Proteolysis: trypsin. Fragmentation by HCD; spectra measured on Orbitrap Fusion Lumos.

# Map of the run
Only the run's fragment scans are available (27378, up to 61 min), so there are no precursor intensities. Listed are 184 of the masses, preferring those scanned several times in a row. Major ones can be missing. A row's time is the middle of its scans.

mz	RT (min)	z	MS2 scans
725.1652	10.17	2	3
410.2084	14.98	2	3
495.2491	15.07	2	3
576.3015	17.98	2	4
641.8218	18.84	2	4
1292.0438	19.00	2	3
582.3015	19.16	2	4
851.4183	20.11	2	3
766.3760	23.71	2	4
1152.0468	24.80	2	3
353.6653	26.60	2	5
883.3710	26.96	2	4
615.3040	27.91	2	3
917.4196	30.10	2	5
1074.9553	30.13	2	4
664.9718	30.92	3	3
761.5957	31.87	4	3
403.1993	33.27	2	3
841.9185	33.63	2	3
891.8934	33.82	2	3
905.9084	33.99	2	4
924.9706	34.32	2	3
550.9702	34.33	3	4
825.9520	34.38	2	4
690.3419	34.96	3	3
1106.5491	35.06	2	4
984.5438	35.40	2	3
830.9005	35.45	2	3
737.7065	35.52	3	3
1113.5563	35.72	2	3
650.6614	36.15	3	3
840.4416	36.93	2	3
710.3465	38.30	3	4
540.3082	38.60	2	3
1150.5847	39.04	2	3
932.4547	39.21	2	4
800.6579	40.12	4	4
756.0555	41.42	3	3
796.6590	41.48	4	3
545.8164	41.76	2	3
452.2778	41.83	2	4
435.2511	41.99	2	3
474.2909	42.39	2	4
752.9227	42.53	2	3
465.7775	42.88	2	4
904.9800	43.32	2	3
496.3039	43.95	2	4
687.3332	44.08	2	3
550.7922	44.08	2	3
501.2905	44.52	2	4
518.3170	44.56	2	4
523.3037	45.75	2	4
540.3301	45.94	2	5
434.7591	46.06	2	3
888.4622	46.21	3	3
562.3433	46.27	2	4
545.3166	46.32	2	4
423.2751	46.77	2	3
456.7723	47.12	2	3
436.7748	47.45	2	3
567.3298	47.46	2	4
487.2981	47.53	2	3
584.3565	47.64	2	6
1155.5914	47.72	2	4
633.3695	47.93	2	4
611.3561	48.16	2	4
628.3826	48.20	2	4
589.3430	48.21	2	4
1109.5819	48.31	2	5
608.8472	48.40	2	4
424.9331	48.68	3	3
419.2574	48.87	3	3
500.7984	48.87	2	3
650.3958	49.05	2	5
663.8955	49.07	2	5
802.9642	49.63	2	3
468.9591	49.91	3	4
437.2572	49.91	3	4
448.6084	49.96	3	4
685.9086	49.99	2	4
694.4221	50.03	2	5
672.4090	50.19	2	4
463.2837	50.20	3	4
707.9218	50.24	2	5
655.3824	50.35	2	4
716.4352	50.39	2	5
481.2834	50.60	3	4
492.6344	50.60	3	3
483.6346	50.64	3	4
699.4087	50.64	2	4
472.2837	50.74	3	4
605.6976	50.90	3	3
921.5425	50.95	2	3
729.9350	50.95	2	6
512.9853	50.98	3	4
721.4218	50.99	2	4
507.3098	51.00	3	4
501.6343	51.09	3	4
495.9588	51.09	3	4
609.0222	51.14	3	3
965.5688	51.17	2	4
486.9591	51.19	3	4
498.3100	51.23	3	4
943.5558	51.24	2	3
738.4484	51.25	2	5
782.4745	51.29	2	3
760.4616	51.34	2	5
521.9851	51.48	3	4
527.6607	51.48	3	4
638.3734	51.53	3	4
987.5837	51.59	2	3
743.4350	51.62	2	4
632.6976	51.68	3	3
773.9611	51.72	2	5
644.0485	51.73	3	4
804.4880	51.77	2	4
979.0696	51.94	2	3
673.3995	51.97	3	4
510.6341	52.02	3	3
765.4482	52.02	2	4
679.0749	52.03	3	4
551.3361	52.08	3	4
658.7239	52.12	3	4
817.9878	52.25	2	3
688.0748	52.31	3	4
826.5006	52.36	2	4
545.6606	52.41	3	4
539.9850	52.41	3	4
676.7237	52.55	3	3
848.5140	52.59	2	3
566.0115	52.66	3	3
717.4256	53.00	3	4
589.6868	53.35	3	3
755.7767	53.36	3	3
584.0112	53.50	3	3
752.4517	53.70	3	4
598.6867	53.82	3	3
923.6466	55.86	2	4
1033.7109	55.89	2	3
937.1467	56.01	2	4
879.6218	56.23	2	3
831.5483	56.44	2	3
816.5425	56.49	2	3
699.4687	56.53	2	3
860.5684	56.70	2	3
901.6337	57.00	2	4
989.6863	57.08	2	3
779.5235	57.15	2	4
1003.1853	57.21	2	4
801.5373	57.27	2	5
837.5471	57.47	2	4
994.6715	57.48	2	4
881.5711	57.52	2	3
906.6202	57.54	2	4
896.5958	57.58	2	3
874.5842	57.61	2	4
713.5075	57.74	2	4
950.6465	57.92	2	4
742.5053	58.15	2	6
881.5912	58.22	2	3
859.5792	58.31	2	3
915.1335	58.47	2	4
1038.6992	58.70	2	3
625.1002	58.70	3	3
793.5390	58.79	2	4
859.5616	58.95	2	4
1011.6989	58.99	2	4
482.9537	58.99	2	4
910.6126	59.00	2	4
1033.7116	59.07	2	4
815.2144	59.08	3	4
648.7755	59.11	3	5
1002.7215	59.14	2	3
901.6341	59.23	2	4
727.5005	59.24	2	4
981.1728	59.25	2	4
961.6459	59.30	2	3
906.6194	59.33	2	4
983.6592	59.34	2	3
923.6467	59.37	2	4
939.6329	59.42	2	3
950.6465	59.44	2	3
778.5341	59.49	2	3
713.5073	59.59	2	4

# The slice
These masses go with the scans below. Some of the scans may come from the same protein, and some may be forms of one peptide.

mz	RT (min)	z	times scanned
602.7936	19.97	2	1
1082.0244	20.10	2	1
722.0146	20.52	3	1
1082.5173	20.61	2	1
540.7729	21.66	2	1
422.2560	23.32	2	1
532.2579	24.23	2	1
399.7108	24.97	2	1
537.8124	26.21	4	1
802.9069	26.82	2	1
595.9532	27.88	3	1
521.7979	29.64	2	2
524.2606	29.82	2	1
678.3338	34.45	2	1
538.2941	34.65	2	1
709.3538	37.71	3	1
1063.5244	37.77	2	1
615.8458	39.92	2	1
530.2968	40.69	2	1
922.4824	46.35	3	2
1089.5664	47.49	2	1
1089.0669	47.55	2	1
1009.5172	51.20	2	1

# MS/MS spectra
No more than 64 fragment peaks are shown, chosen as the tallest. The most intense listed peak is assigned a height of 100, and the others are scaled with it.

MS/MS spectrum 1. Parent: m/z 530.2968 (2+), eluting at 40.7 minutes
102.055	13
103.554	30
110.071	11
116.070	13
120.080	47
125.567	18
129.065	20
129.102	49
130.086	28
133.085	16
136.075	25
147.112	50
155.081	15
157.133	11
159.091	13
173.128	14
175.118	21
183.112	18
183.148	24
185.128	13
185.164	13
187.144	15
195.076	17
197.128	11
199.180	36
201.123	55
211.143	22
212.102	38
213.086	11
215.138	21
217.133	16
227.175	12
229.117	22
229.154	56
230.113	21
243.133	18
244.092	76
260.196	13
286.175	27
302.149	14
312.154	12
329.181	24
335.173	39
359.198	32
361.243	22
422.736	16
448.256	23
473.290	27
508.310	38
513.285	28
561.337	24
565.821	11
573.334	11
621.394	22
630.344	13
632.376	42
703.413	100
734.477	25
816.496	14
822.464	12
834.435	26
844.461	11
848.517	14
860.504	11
Ion assignments: 129.065 (b2) | 129.102 (y1-18) | 130.086 (y1-17) | 147.112 (y1) | 244.092 (b3) | 302.149 (internal IGM) | 335.173 (y3) | 448.256 (y4) | 561.337 (y5) | 632.376 (y6) | 703.413 (y7) | 816.496 (y8)
Likeliest peptide: AGDIAALIGMK
P(correct): 99%

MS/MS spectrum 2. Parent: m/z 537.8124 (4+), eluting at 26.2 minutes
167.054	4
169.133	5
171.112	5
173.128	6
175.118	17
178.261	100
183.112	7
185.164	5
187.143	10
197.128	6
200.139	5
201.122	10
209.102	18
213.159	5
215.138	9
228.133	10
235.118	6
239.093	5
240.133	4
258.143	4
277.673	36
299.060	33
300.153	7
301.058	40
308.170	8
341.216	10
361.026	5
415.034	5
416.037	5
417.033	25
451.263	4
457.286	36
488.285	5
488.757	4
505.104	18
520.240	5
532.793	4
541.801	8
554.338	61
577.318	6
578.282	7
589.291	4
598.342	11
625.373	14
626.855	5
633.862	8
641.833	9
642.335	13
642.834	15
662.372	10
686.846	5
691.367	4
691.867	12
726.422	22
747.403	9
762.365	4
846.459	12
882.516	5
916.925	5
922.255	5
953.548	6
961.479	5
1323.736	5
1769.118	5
Ion assignments: 175.118 (y1) | 209.102 (b2) | 228.133 (internal AGV) | 240.133 (internal GVT-18) | 258.143 (internal GVT) | 277.673 (y5^2+) | 308.170 (b3) | 341.216 (internal IAGV) | 451.263 (b9-18^2+) | 457.286 (y4) | 532.793 (b10-18^2+) | 541.801 (b10^2+) | 554.338 (y5) | 598.342 (b11^2+) | 625.373 (y6) | 633.862 (b12^2+) | 662.372 (b13^2+) | 726.422 (y7) | 882.516 (y9) | 953.548 (y10) | 1323.736 (b13)
Likeliest peptide: AHVTKPVVSYIAGVTAPPGKR
P(correct): 99%

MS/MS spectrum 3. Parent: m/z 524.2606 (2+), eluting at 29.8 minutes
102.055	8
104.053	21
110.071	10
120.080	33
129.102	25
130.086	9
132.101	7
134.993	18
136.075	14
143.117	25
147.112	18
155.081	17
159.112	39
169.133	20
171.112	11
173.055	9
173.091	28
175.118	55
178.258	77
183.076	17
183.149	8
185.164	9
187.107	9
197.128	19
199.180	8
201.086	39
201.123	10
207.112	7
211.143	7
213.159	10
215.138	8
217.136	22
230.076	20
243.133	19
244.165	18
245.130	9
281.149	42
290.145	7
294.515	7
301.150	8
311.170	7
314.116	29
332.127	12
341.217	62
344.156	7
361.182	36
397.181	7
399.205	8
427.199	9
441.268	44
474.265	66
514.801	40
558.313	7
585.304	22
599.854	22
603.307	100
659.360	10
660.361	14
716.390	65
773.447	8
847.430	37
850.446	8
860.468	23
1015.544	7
Ion assignments: 102.055 (a1) | 104.053 (immonium M) | 173.091 (a2) | 175.118 (y1) | 183.076 (b2-18) | 201.086 (b2) | 290.145 (y2) | 314.116 (b3-18) | 332.127 (b3) | 344.156 (y3-17) | 361.182 (y3) | 427.199 (b4-18) | 474.265 (y4) | 603.307 (y5) | 716.390 (y6) | 847.430 (y7)
Likeliest peptide: EAMLEIADR
P(correct): 99%

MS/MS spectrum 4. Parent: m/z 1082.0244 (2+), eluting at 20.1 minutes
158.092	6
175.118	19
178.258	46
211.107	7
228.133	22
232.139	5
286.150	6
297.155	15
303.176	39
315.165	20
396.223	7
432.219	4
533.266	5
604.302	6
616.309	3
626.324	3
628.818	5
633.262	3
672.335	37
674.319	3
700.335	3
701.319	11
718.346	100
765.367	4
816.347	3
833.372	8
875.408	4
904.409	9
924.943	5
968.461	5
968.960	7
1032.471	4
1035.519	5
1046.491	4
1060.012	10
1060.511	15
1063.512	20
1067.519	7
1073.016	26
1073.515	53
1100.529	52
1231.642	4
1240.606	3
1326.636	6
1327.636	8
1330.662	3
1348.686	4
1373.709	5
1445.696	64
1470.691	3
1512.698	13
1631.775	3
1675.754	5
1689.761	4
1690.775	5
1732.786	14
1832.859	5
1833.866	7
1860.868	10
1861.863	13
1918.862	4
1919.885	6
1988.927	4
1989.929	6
Ion assignments: 158.092 (y1-17) | 175.118 (y1) | 211.107 (b2-17) | 228.133 (b2) | 232.139 (y2) | 286.150 (y3-17) | 297.155 (b3-18) | 303.176 (y3) | 315.165 (b3) | 396.223 (b4-18) | 432.219 (y4) | 533.266 (y5) | 604.302 (y6) | 616.309 (b6-18) | 628.818 (y12^2+) | 672.335 (y13^2+) | 700.335 (y7-18) | 701.319 (y7-17) | 718.346 (y7) | 765.367 (y15^2+) | 816.347 (y8-17) | 833.372 (y8) | 875.408 (y17^2+) | 904.409 (y9) | 924.943 (y18^2+) | 968.461 (y19^2+) | 968.960 (y19^2+ 13C) | 1035.519 (a10) | 1046.491 (b10-17) | 1063.512 (b10) | 1073.016 (p-18^2+) | 1073.515 (p-17^2+) | 1100.529 (y11) | 1326.636 (y13-17) | 1327.636 (y13-17 13C) | 1330.662 (b13) | 1445.696 (b14) | 1512.698 (y15-17) | 1675.754 (y16-17) | 1732.786 (y17-17) | 1832.859 (a18) | 1833.866 (a18 13C) | 1860.868 (b18) | 1861.863 (b18 13C) | 1988.927 (b20) | 1989.929 (b20 13C)
Likeliest peptide: VQSVGYGESRPVADNATEAGR
P(correct): 99%

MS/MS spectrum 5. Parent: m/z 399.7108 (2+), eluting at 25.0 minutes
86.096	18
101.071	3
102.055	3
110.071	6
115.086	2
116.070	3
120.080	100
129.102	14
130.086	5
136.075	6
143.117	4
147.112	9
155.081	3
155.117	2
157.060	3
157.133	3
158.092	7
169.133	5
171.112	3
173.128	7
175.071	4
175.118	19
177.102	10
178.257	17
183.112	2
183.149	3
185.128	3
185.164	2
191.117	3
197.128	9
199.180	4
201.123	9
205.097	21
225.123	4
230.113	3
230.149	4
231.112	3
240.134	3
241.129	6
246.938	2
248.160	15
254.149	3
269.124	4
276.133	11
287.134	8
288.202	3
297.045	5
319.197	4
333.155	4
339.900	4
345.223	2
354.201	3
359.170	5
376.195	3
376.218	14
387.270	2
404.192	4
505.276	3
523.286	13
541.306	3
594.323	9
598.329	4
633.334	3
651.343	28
Ion assignments: 120.080 (immonium F) | 129.102 (y1-18) | 130.086 (y1-17) | 147.112 (y1) | 177.102 (a2) | 205.097 (b2) | 230.113 (internal GAT) | 230.149 (y2-18) | 248.160 (y2) | 276.133 (b3) | 319.197 (y3) | 333.155 (internal GAFG) | 376.218 (y4) | 505.276 (y5-18) | 523.286 (y5) | 594.323 (y6) | 633.334 (y7-18) | 651.343 (y7)
Likeliest peptide: FGAFGATK
P(correct): 99%

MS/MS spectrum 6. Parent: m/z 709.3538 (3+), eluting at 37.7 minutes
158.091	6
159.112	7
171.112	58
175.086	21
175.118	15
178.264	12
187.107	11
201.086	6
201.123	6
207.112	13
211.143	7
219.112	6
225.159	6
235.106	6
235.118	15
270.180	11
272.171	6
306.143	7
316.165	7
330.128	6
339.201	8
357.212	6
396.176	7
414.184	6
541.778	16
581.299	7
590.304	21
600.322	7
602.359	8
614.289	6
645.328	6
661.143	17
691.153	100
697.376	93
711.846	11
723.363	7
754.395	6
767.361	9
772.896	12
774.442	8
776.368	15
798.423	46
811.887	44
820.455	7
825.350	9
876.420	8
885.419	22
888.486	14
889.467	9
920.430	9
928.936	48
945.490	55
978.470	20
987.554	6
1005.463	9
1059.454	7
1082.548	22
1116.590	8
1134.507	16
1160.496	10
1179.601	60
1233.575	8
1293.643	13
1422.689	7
Ion assignments: 158.091 (y1-17) | 159.112 (internal VS-28) | 171.112 (b2) | 175.118 (y1) | 187.107 (internal VS) | 201.086 (internal AE) | 207.112 (internal SF-28) | 219.112 (internal FA) | 235.106 (internal SF) | 235.118 (internal PH) | 270.180 (b3) | 306.143 (internal SFA) | 330.128 (internal AEE) | 339.201 (b4-18) | 357.212 (b4) | 541.778 (y9^2+) | 581.299 (y10-18^2+) | 590.304 (y10^2+) | 600.322 (y5) | 697.376 (y6) | 711.846 (y12^2+) | 767.361 (y13-18^2+) | 776.368 (y13^2+) | 798.423 (y7) | 811.887 (y14^2+) | 876.420 (y15-18^2+) | 885.419 (y15^2+) | 920.430 (y16-17^2+) | 928.936 (y16^2+) | 945.490 (y8) | 978.470 (y17^2+) | 1082.548 (y9) | 1179.601 (y10) | 1293.643 (y11) | 1422.689 (y12)
Likeliest peptide: AVVSFAEENPHFTPPAAWR
P(correct): 99%

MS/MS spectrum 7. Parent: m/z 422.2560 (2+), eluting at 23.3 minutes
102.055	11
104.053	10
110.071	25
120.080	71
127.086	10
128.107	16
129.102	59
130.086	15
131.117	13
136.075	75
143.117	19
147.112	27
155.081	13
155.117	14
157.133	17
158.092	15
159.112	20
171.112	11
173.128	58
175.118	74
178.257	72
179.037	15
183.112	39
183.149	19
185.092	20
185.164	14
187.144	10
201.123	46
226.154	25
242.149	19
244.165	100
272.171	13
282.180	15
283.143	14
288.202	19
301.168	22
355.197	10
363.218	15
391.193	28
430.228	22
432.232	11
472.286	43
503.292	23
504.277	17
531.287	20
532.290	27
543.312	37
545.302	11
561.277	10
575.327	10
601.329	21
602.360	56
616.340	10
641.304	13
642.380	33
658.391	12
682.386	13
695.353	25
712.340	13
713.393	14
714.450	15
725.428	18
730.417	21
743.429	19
Ion assignments: 158.092 (y1-17) | 175.118 (y1) | 242.149 (b2) | 288.202 (y2) | 503.292 (y4) | 602.360 (y5) | 713.393 (y6-17) | 730.417 (y6)
Likeliest peptide: IQVTNLR
P(correct): 95%

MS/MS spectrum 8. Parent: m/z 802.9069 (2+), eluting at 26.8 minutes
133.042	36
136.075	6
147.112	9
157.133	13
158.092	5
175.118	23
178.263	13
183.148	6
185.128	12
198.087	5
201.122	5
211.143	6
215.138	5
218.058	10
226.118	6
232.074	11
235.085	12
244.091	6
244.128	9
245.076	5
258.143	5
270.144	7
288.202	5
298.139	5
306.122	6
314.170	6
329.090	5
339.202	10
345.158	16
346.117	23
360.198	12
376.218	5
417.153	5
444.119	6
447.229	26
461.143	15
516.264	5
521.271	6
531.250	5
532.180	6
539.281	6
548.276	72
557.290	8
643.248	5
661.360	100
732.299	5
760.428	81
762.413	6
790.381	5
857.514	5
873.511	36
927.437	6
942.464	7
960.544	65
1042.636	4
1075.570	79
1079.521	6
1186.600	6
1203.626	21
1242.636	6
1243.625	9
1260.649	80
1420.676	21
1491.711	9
Ion assignments: 133.042 (immonium C(cam)) | 157.133 (a2) | 158.092 (y1-17) | 175.118 (y1) | 185.128 (b2) | 201.122 (internal SL) | 215.138 (internal IT) | 218.058 (internal C[Carbamidomethyl]G) | 232.074 (internal AC[Carbamidomethyl]) | 244.091 (internal QD) | 345.158 (b3) | 346.117 (internal C[Carbamidomethyl]GQ) | 360.198 (y3) | 417.153 (internal AC[Carbamidomethyl]GQ) | 447.229 (y4) | 461.143 (internal C[Carbamidomethyl]GQD) | 531.250 (y5-17) | 548.276 (y5) | 661.360 (y6) | 732.299 (b7) | 760.428 (y7) | 873.511 (y8) | 960.544 (y9) | 1075.570 (y10) | 1186.600 (y11-17) | 1203.626 (y11) | 1242.636 (y12-18) | 1243.625 (y12-17) | 1260.649 (y12) | 1420.676 (y13) | 1491.711 (y14)
Likeliest peptide: IAC[Carbamidomethyl]GQDSLVITSGQR
P(correct): 99%

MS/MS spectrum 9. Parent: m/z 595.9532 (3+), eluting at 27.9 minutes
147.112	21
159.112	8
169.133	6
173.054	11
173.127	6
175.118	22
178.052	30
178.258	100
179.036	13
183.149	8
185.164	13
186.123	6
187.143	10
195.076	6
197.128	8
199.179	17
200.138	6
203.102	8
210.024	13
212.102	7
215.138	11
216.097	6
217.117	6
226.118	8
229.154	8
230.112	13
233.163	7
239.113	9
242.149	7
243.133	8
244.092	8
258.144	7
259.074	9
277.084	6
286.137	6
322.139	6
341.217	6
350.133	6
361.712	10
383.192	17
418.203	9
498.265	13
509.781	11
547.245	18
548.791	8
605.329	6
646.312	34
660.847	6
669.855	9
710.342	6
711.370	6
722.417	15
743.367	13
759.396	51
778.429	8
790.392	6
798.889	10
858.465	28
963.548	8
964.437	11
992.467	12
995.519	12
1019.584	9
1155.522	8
Ion assignments: 173.054 (b2) | 175.118 (y1) | 418.203 (y3) | 498.265 (y8^2+) | 547.245 (y4) | 548.791 (y9^2+) | 605.329 (y10^2+) | 646.312 (y5) | 660.847 (y11-18^2+) | 669.855 (y11^2+) | 711.370 (y12-64^2+) | 743.367 (y12^2+) | 759.396 (y6) | 798.889 (y13-17^2+) | 858.465 (y7) | 995.519 (y8)
Likeliest peptide: GDQM[Oxidation]ELTHVLVENER
P(correct): 99%

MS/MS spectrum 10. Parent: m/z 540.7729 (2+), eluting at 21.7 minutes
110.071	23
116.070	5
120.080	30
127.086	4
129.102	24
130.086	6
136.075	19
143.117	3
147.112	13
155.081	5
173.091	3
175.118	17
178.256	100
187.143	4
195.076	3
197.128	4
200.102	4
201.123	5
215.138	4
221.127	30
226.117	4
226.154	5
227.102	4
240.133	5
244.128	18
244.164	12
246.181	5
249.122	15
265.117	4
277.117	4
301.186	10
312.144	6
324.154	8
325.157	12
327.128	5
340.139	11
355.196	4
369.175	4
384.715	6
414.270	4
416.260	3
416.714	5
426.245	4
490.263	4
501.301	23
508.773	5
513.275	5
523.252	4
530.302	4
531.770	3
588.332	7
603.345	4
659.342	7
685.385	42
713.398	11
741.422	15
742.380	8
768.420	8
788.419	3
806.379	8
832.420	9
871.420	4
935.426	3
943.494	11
Ion assignments: 120.080 (immonium F) | 129.102 (y1-18) | 130.086 (y1-17) | 147.112 (y1) | 221.127 (a2) | 246.181 (y2) | 249.122 (b2) | 355.196 (internal PGTV) | 384.715 (y8-64^2+) | 416.714 (y8^2+) | 501.301 (y5) | 508.773 (p-64^2+) | 531.770 (p-18^2+) | 588.332 (y6) | 685.385 (y7) | 768.420 (y8-64) | 832.420 (y8)
Likeliest peptide: TFM[Oxidation]PSPGTVK
P(correct): 99%

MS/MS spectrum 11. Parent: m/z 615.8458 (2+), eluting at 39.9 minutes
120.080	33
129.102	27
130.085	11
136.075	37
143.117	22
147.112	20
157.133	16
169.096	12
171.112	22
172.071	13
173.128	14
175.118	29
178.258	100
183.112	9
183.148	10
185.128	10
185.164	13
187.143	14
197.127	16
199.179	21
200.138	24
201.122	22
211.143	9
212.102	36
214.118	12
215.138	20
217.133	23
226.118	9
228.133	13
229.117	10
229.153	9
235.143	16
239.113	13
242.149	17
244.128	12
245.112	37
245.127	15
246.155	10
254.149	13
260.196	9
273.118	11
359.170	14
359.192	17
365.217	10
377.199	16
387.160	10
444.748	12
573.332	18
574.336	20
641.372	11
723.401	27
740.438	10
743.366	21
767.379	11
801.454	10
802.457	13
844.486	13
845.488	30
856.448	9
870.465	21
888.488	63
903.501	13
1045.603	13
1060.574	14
Ion assignments: 120.080 (immonium F) | 143.117 (a2) | 171.112 (b2) | 175.118 (y1) | 242.149 (b3) | 444.748 (y7^2+) | 888.488 (y7) | 1060.574 (y9)
Likeliest peptide: AVATPFLNELR
P(correct): 90%

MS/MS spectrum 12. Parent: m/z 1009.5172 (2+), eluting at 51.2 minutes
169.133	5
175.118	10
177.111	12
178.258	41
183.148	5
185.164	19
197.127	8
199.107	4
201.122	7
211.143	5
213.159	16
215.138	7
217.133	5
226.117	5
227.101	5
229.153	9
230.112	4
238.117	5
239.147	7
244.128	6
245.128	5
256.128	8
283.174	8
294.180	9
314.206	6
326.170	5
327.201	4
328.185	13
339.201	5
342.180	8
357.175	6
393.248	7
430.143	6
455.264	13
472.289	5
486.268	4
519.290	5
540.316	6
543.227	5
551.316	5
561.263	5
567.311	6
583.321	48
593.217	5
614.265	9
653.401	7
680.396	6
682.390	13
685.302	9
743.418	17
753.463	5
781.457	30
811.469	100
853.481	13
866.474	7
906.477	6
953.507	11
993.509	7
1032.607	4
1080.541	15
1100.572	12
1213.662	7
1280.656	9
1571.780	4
Ion assignments: 185.164 (a2) | 213.159 (b2) | 294.180 (y2) | 328.185 (b3) | 393.248 (y3) | 540.316 (y4) | 866.474 (y8) | 953.507 (y9) | 1100.572 (y10) | 1213.662 (y11)
Likeliest peptide: VIDFSNELFSGPTAFVFK
P(correct): 99%

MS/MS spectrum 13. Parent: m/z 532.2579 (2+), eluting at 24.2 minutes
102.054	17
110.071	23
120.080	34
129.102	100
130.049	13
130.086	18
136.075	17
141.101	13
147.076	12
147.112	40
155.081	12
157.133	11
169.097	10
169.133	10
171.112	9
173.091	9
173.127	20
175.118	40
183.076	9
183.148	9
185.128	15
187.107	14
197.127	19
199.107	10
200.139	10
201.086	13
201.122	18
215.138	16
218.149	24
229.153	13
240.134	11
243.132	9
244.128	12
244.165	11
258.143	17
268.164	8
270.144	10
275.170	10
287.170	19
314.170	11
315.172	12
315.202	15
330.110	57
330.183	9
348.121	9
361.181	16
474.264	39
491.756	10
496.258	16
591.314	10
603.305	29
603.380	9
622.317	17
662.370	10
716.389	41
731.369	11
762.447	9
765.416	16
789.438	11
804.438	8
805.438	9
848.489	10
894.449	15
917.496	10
Relative to scan 3, the neutral mass is about 15.99 Da heavier. Recurring here: scan 3's b2, y1, y3, y4, y5 and y6. Moved by the same mass: that scan's b3 to 348.121.
Ion assignments: 102.054 (a1) | 173.091 (a2) | 175.118 (y1) | 183.076 (b2-18) | 201.086 (b2) | 314.170 (internal EIA) | 330.110 (b3-18) | 348.121 (b3) | 361.181 (y3) | 474.264 (y4) | 603.305 (y5) | 716.389 (y6)
Likeliest peptide: EAM[Oxidation]LEIADR
P(correct): 99%

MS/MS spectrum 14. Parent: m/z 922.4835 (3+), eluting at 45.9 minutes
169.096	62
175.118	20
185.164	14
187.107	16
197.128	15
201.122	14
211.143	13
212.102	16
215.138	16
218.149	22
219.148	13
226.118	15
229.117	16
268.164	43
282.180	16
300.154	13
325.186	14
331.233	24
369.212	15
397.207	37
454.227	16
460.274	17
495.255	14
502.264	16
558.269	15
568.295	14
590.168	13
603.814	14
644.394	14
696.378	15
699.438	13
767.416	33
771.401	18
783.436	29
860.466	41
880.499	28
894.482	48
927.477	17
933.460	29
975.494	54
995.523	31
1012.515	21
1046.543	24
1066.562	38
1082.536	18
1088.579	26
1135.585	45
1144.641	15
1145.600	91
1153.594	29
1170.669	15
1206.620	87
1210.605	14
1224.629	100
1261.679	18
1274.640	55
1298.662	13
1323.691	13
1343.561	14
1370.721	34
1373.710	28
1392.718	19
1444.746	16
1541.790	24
Ion assignments: 169.096 (internal AP) | 201.122 (y2-17) | 218.149 (y2) | 229.117 (internal ID) | 268.164 (internal PAV) | 300.154 (internal AID) | 331.233 (y3) | 397.207 (internal PAVE) | 454.227 (internal PAVEG) | 460.274 (y4) | 568.295 (b12-18^2+) | 603.814 (b13-18^2+) | 644.394 (y6) | 696.378 (b7) | 767.416 (b8) | 771.401 (y15^2+) | 860.466 (y8) | 880.499 (b9) | 975.494 (y9) | 995.523 (b10) | 1066.562 (b11) | 1088.579 (y10) | 1135.585 (b12-18) | 1145.600 (y11) | 1153.594 (b12) | 1206.620 (b13-18) | 1224.629 (b13) | 1274.640 (y12) | 1373.710 (y13) | 1392.718 (b15) | 1444.746 (y14) | 1541.790 (y15)
Likeliest peptide: IGFAVAHAIDASAPAVEGLDSEALELAK
P(correct): 99%

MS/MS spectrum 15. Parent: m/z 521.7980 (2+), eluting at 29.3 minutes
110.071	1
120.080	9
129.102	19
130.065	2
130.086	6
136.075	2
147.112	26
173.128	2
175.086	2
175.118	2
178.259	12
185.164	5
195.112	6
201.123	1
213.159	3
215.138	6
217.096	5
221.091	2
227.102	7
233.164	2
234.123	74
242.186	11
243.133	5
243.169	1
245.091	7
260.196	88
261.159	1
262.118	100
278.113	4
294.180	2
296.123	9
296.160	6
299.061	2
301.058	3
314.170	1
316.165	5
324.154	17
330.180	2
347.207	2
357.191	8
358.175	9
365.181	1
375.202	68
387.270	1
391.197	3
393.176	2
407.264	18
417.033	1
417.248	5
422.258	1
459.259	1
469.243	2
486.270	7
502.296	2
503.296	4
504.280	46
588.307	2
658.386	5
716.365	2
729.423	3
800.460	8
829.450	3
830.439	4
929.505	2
Ion assignments: 175.118 (y1) | 215.138 (a2) | 243.133 (b2) | 296.160 (b3-18) | 314.170 (b3) | 387.270 (y3) | 502.296 (y4) | 658.386 (y6) | 729.423 (y7) | 800.460 (y8) | 929.505 (y9)
Likeliest peptide: LEAAGVDIVR
P(correct): 90%

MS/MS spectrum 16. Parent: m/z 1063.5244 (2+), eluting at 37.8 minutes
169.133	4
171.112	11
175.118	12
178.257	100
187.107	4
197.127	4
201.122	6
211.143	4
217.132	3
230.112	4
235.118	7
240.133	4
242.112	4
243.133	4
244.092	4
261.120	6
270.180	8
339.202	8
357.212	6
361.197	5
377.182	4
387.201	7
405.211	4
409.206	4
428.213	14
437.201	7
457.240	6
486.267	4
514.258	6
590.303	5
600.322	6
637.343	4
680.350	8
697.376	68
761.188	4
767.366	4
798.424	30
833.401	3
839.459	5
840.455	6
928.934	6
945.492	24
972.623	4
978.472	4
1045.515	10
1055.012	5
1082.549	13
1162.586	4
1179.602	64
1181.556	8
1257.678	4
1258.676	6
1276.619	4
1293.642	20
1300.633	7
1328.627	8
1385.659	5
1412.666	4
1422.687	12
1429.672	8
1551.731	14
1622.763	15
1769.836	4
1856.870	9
The same neutral mass as scan 6, at another charge and at about the same time. The peaks in common include scan 6's y8, y9, y10, y10^2+, y11, y12, y16^2+ and y17^2+.
Ion assignments: 171.112 (b2) | 175.118 (y1) | 187.107 (internal VS) | 235.118 (internal PH) | 240.133 (internal PAA) | 244.092 (internal EN) | 270.180 (b3) | 339.202 (b4-18) | 357.212 (b4) | 361.197 (y2) | 405.211 (internal VSFA) | 486.267 (b5-18) | 590.303 (y10^2+) | 600.322 (y5) | 680.350 (y6-17) | 697.376 (y6) | 767.366 (y13-18^2+) | 798.424 (y7) | 833.401 (b8) | 928.934 (y16^2+) | 945.492 (y8) | 978.472 (y17^2+) | 1055.012 (p-17^2+) | 1082.549 (y9) | 1162.586 (y10-17) | 1179.602 (y10) | 1181.556 (b11) | 1276.619 (y11-17) | 1293.642 (y11) | 1300.633 (a12) | 1328.627 (b12) | 1422.687 (y12) | 1429.672 (b13) | 1551.731 (y13) | 1622.763 (y14) | 1769.836 (y15) | 1856.870 (y16)
Likeliest peptide: AVVSFAEENPHFTPPAAWR
P(correct): 99%

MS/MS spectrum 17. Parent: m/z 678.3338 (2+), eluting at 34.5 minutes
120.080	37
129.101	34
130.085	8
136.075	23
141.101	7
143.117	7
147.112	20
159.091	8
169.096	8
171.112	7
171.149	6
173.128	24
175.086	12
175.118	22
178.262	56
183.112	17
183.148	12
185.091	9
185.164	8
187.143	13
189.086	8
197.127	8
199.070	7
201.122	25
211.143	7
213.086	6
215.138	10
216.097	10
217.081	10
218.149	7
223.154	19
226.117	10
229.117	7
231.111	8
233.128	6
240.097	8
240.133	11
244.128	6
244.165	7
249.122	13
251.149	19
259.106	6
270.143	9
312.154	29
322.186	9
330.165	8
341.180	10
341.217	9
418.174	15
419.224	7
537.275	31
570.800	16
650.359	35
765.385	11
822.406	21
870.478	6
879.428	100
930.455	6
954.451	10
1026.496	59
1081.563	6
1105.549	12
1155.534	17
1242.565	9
Ion assignments: 120.080 (immonium F) | 173.128 (a2) | 175.118 (y1) | 183.112 (b2-18) | 189.086 (internal SE-28) | 199.070 (internal SE-18) | 201.122 (b2) | 216.097 (internal SQ) | 217.081 (internal SE) | 229.117 (internal DI) | 312.154 (b3-18) | 322.186 (y2) | 330.165 (b3) | 537.275 (y4) | 650.359 (y5) | 765.385 (y6) | 822.406 (y7) | 879.428 (y8) | 1026.496 (y9) | 1155.534 (y10) | 1242.565 (y11)
Likeliest peptide: LSEFGGDISQFR
P(correct): 99%

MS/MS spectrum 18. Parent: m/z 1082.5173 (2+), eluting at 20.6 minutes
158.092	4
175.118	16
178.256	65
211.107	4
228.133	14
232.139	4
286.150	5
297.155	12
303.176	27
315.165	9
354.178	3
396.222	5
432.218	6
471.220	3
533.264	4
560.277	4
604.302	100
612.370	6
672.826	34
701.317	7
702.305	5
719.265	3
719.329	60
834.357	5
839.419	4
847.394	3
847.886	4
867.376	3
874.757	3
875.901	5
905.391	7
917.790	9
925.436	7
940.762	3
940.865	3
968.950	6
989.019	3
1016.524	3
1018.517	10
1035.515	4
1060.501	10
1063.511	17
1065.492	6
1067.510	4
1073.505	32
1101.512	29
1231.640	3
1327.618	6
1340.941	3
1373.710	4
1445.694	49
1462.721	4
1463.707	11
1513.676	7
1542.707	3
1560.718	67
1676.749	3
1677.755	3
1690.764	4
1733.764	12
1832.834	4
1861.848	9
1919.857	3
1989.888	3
Against scan 4, this peptide measures about 0.99 Da heavier. Shared peaks include scan 4's b10, b14, y1, y2, y3, y4, y5 and y6. Moved by the same mass: that scan's b18 to 1861.848, y7 to 719.329, y8 to 834.357, y9 to 905.391, y11 to 1101.512.
Ion assignments: 158.092 (y1-17) | 175.118 (y1) | 211.107 (b2-17) | 228.133 (b2) | 232.139 (y2) | 286.150 (y3-17) | 297.155 (b3-18) | 303.176 (y3) | 315.165 (b3) | 396.222 (b4-18) | 432.218 (y4) | 533.264 (y5) | 604.302 (y6) | 672.826 (y13^2+) | 701.317 (y7-18) | 702.305 (y7-17) | 719.329 (y7) | 834.357 (y8) | 847.394 (y16^2+) | 875.901 (y17^2+) | 905.391 (y9) | 925.436 (y18^2+) | 968.950 (y19^2+) | 1035.515 (a10) | 1063.511 (b10) | 1073.505 (p-18^2+) | 1101.512 (y11) | 1327.618 (y13-17) | 1445.694 (b14) | 1513.676 (y15-17) | 1542.707 (b15-18) | 1560.718 (b15) | 1676.749 (y16-17) | 1677.755 (y16-17 13C) | 1733.764 (y17-17) | 1832.834 (y18-17) | 1861.848 (b18) | 1919.857 (y19-17)
Likeliest peptide: VQSVGYGESRPVADN[Deamidated]ATEAGR
P(correct): 99%

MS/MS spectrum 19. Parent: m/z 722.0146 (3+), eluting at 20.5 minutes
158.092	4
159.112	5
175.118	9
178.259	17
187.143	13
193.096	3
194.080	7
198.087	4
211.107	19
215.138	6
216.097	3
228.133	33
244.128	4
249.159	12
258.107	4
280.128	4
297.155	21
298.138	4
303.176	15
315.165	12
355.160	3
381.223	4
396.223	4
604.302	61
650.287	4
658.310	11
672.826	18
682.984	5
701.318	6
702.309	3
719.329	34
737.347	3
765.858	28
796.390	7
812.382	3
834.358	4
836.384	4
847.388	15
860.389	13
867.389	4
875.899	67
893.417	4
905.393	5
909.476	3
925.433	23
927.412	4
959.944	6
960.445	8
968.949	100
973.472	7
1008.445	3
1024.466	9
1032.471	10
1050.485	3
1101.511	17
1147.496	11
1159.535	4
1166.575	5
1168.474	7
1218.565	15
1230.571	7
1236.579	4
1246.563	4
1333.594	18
The same neutral mass as scan 18, at another charge and at about the same time. Shared peaks include scan 18's y8, y9, y11, y13^2+, y16^2+, y17^2+, y18^2+ and y19^2+.
Ion assignments: 158.092 (y1-17) | 175.118 (y1) | 198.087 (internal QS-18) | 211.107 (b2-17) | 216.097 (internal QS) | 228.133 (b2) | 244.128 (internal SVG) | 258.107 (internal EAG) | 297.155 (b3-18) | 298.138 (b3-17) | 303.176 (y3) | 315.165 (b3) | 396.223 (b4-18) | 604.302 (y6) | 672.826 (y13^2+) | 701.318 (y7-18) | 702.309 (y7-17) | 719.329 (y7) | 737.347 (y14^2+) | 765.858 (y15^2+) | 834.358 (y8) | 847.388 (y16^2+) | 867.389 (y17-17^2+) | 875.899 (y17^2+) | 905.393 (y9) | 925.433 (y18^2+) | 959.944 (y19-18^2+) | 960.445 (y19-17^2+) | 968.949 (y19^2+) | 1024.466 (y20-17^2+) | 1101.511 (y11)
Likeliest peptide: VQSVGYGESRPVADN[Deamidated]ATEAGR
P(correct): 99%

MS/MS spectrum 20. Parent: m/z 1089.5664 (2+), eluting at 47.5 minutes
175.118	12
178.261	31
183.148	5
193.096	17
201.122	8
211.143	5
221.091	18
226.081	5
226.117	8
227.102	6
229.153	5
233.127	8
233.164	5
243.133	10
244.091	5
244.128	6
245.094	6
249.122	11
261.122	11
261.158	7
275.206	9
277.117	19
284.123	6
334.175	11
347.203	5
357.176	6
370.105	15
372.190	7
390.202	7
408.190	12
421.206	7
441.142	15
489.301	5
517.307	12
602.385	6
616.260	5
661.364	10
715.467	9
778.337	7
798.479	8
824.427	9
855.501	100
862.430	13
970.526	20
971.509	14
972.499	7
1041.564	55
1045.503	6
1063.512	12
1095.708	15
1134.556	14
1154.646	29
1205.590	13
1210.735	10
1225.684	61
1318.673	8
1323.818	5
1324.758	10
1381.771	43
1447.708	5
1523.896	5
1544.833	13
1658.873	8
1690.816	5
Ion assignments: 175.118 (y1) | 183.148 (internal PL-28) | 193.096 (internal YG-28) | 211.143 (internal PL) | 221.091 (internal YG) | 226.081 (internal EN-18) | 233.164 (internal FI-28) | 243.133 (internal IE) | 244.091 (internal EN) | 249.122 (a2) | 261.158 (internal FI) | 277.117 (b2) | 347.203 (y3) | 357.176 (internal IEN) | 372.190 (b3-18) | 390.202 (b3) | 517.307 (y5) | 616.260 (b5-17) | 778.337 (b6-18) | 798.479 (y8) | 855.501 (y9) | 970.526 (y10) | 1041.564 (y11) | 1154.646 (y12) | 1225.684 (y13) | 1324.758 (y14) | 1381.771 (y15) | 1544.833 (y16) | 1658.873 (y17)
Likeliest peptide: EFIENYGVAIADGPLAGLTAR via the M+1 peak
P(correct): 99%

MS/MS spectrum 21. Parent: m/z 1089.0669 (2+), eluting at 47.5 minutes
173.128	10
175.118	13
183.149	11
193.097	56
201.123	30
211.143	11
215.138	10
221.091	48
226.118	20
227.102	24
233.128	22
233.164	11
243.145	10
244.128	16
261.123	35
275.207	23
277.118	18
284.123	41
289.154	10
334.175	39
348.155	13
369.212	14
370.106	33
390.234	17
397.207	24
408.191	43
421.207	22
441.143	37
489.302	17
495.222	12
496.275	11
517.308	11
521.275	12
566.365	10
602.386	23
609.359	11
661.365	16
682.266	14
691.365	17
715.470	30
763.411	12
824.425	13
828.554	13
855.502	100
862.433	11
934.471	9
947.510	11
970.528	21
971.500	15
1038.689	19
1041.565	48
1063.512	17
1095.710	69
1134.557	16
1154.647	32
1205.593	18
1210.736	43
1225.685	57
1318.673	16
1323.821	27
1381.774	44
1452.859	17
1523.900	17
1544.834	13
Ion assignments: 175.118 (y1) | 277.118 (b2) | 517.308 (y5) | 855.502 (y9) | 970.528 (y10) | 1041.565 (y11) | 1154.647 (y12) | 1225.685 (y13) | 1381.774 (y15) | 1544.834 (y16)
Likeliest peptide: EFIENYGVAIADGPLAGLTAR
P(correct): 98%

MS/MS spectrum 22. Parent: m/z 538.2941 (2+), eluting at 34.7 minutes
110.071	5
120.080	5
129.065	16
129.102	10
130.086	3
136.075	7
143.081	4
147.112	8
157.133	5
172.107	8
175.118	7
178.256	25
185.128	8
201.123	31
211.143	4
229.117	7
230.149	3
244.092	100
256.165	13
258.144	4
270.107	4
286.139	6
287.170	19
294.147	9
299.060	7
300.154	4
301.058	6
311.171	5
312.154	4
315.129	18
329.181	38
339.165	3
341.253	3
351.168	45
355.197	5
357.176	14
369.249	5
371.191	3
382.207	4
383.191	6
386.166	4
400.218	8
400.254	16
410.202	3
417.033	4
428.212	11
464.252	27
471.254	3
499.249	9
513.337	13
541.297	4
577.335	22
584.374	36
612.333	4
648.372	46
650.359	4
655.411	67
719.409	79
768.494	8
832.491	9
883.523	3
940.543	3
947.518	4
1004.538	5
Against scan 1, this peptide measures about 15.99 Da heavier. The peaks in common include that scan's b2, b3 and y1. Shifted by that mass: that scan's y3 to 351.168, y4 to 464.252, y5 to 577.335, y6 to 648.372, y7 to 719.409.
Ion assignments: 129.065 (b2) | 129.102 (y1-18) | 130.086 (y1-17) | 143.081 (internal AA) | 147.112 (y1) | 157.133 (internal IA-28) | 185.128 (internal IA) | 201.123 (internal DI-28) | 229.117 (internal DI) | 230.149 (y2-64) | 244.092 (b3) | 256.165 (internal IAA) | 286.139 (internal GDI) | 287.170 (y3-64) | 294.147 (y2) | 300.154 (internal DIA) | 329.181 (a4) | 339.165 (b4-18) | 351.168 (y3) | 357.176 (b4) | 369.249 (internal IAAL) | 371.191 (internal DIAA) | 400.218 (a5) | 400.254 (y4-64) | 410.202 (b5-18) | 428.212 (b5) | 464.252 (y4) | 471.254 (a6) | 499.249 (b6) | 513.337 (y5-64) | 577.335 (y5) | 584.374 (y6-64) | 612.333 (b7) | 648.372 (y6) | 655.411 (y7-64) | 719.409 (y7) | 768.494 (y8-64) | 832.491 (y8) | 883.523 (y9-64) | 940.543 (y10-64) | 947.518 (y9) | 1004.538 (y10)
Likeliest peptide: AGDIAALIGM[Oxidation]K
P(correct): 99%

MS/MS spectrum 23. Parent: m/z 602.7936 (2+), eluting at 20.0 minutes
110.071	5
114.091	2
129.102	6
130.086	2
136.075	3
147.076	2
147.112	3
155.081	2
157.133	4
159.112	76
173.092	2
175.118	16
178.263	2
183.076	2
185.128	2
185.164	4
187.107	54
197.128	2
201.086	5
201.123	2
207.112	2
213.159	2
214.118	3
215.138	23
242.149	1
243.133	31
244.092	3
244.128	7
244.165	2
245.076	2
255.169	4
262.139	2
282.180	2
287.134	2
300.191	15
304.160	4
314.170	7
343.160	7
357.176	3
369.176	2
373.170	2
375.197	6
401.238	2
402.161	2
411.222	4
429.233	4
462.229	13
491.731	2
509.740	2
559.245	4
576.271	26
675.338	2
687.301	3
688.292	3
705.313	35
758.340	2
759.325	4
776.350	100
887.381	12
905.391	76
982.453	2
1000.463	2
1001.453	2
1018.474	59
Ion assignments: 159.112 (a2) | 173.092 (internal EA-28) | 175.118 (y1) | 183.076 (internal EA-18) | 185.164 (internal VL-28) | 187.107 (b2) | 201.086 (internal EA) | 213.159 (internal VL) | 215.138 (internal LE-28) | 243.133 (internal LE) | 244.092 (internal EN) | 282.180 (b3-18) | 287.134 (y2-17) | 300.191 (b3) | 304.160 (y2) | 314.170 (internal LEA) | 375.197 (y3) | 401.238 (a4) | 402.161 (internal AENS) | 411.222 (b4-18) | 429.233 (b4) | 462.229 (y4) | 509.740 (y9^2+) | 559.245 (y5-17) | 576.271 (y5) | 687.301 (y6-18) | 688.292 (y6-17) | 705.313 (y6) | 758.340 (y7-18) | 759.325 (y7-17) | 776.350 (y7) | 887.381 (y8-18) | 905.391 (y8) | 1000.463 (y9-18) | 1001.453 (y9-17) | 1018.474 (y9)
Likeliest peptide: SVLEAENSAER
P(correct): 99%

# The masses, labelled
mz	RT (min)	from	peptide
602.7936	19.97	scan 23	SVLEAENSAER
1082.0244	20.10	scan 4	VQSVGYGESRPVADNATEAGR
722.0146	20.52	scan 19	VQSVGYGESRPVADN[Deamidated]ATEAGR
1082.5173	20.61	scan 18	VQSVGYGESRPVADN[Deamidated]ATEAGR
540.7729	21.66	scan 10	TFM[Oxidation]PSPGTVK
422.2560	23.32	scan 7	IQVTNLR
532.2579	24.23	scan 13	EAM[Oxidation]LEIADR
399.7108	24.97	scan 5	FGAFGATK
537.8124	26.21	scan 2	AHVTKPVVSYIAGVTAPPGKR
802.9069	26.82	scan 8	IAC[Carbamidomethyl]GQDSLVITSGQR
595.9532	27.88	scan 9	GDQM[Oxidation]ELTHVLVENER
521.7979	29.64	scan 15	LEAAGVDIVR
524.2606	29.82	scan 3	EAMLEIADR
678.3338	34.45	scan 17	LSEFGGDISQFR
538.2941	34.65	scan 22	AGDIAALIGM[Oxidation]K
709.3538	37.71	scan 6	AVVSFAEENPHFTPPAAWR
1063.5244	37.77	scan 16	AVVSFAEENPHFTPPAAWR
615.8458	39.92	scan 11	AVATPFLNELR
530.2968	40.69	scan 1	AGDIAALIGMK
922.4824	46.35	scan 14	IGFAVAHAIDASAPAVEGLDSEALELAK
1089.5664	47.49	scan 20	EFIENYGVAIADGPLAGLTAR via the M+1 peak
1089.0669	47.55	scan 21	EFIENYGVAIADGPLAGLTAR
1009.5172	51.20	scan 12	VIDFSNELFSGPTAFVFK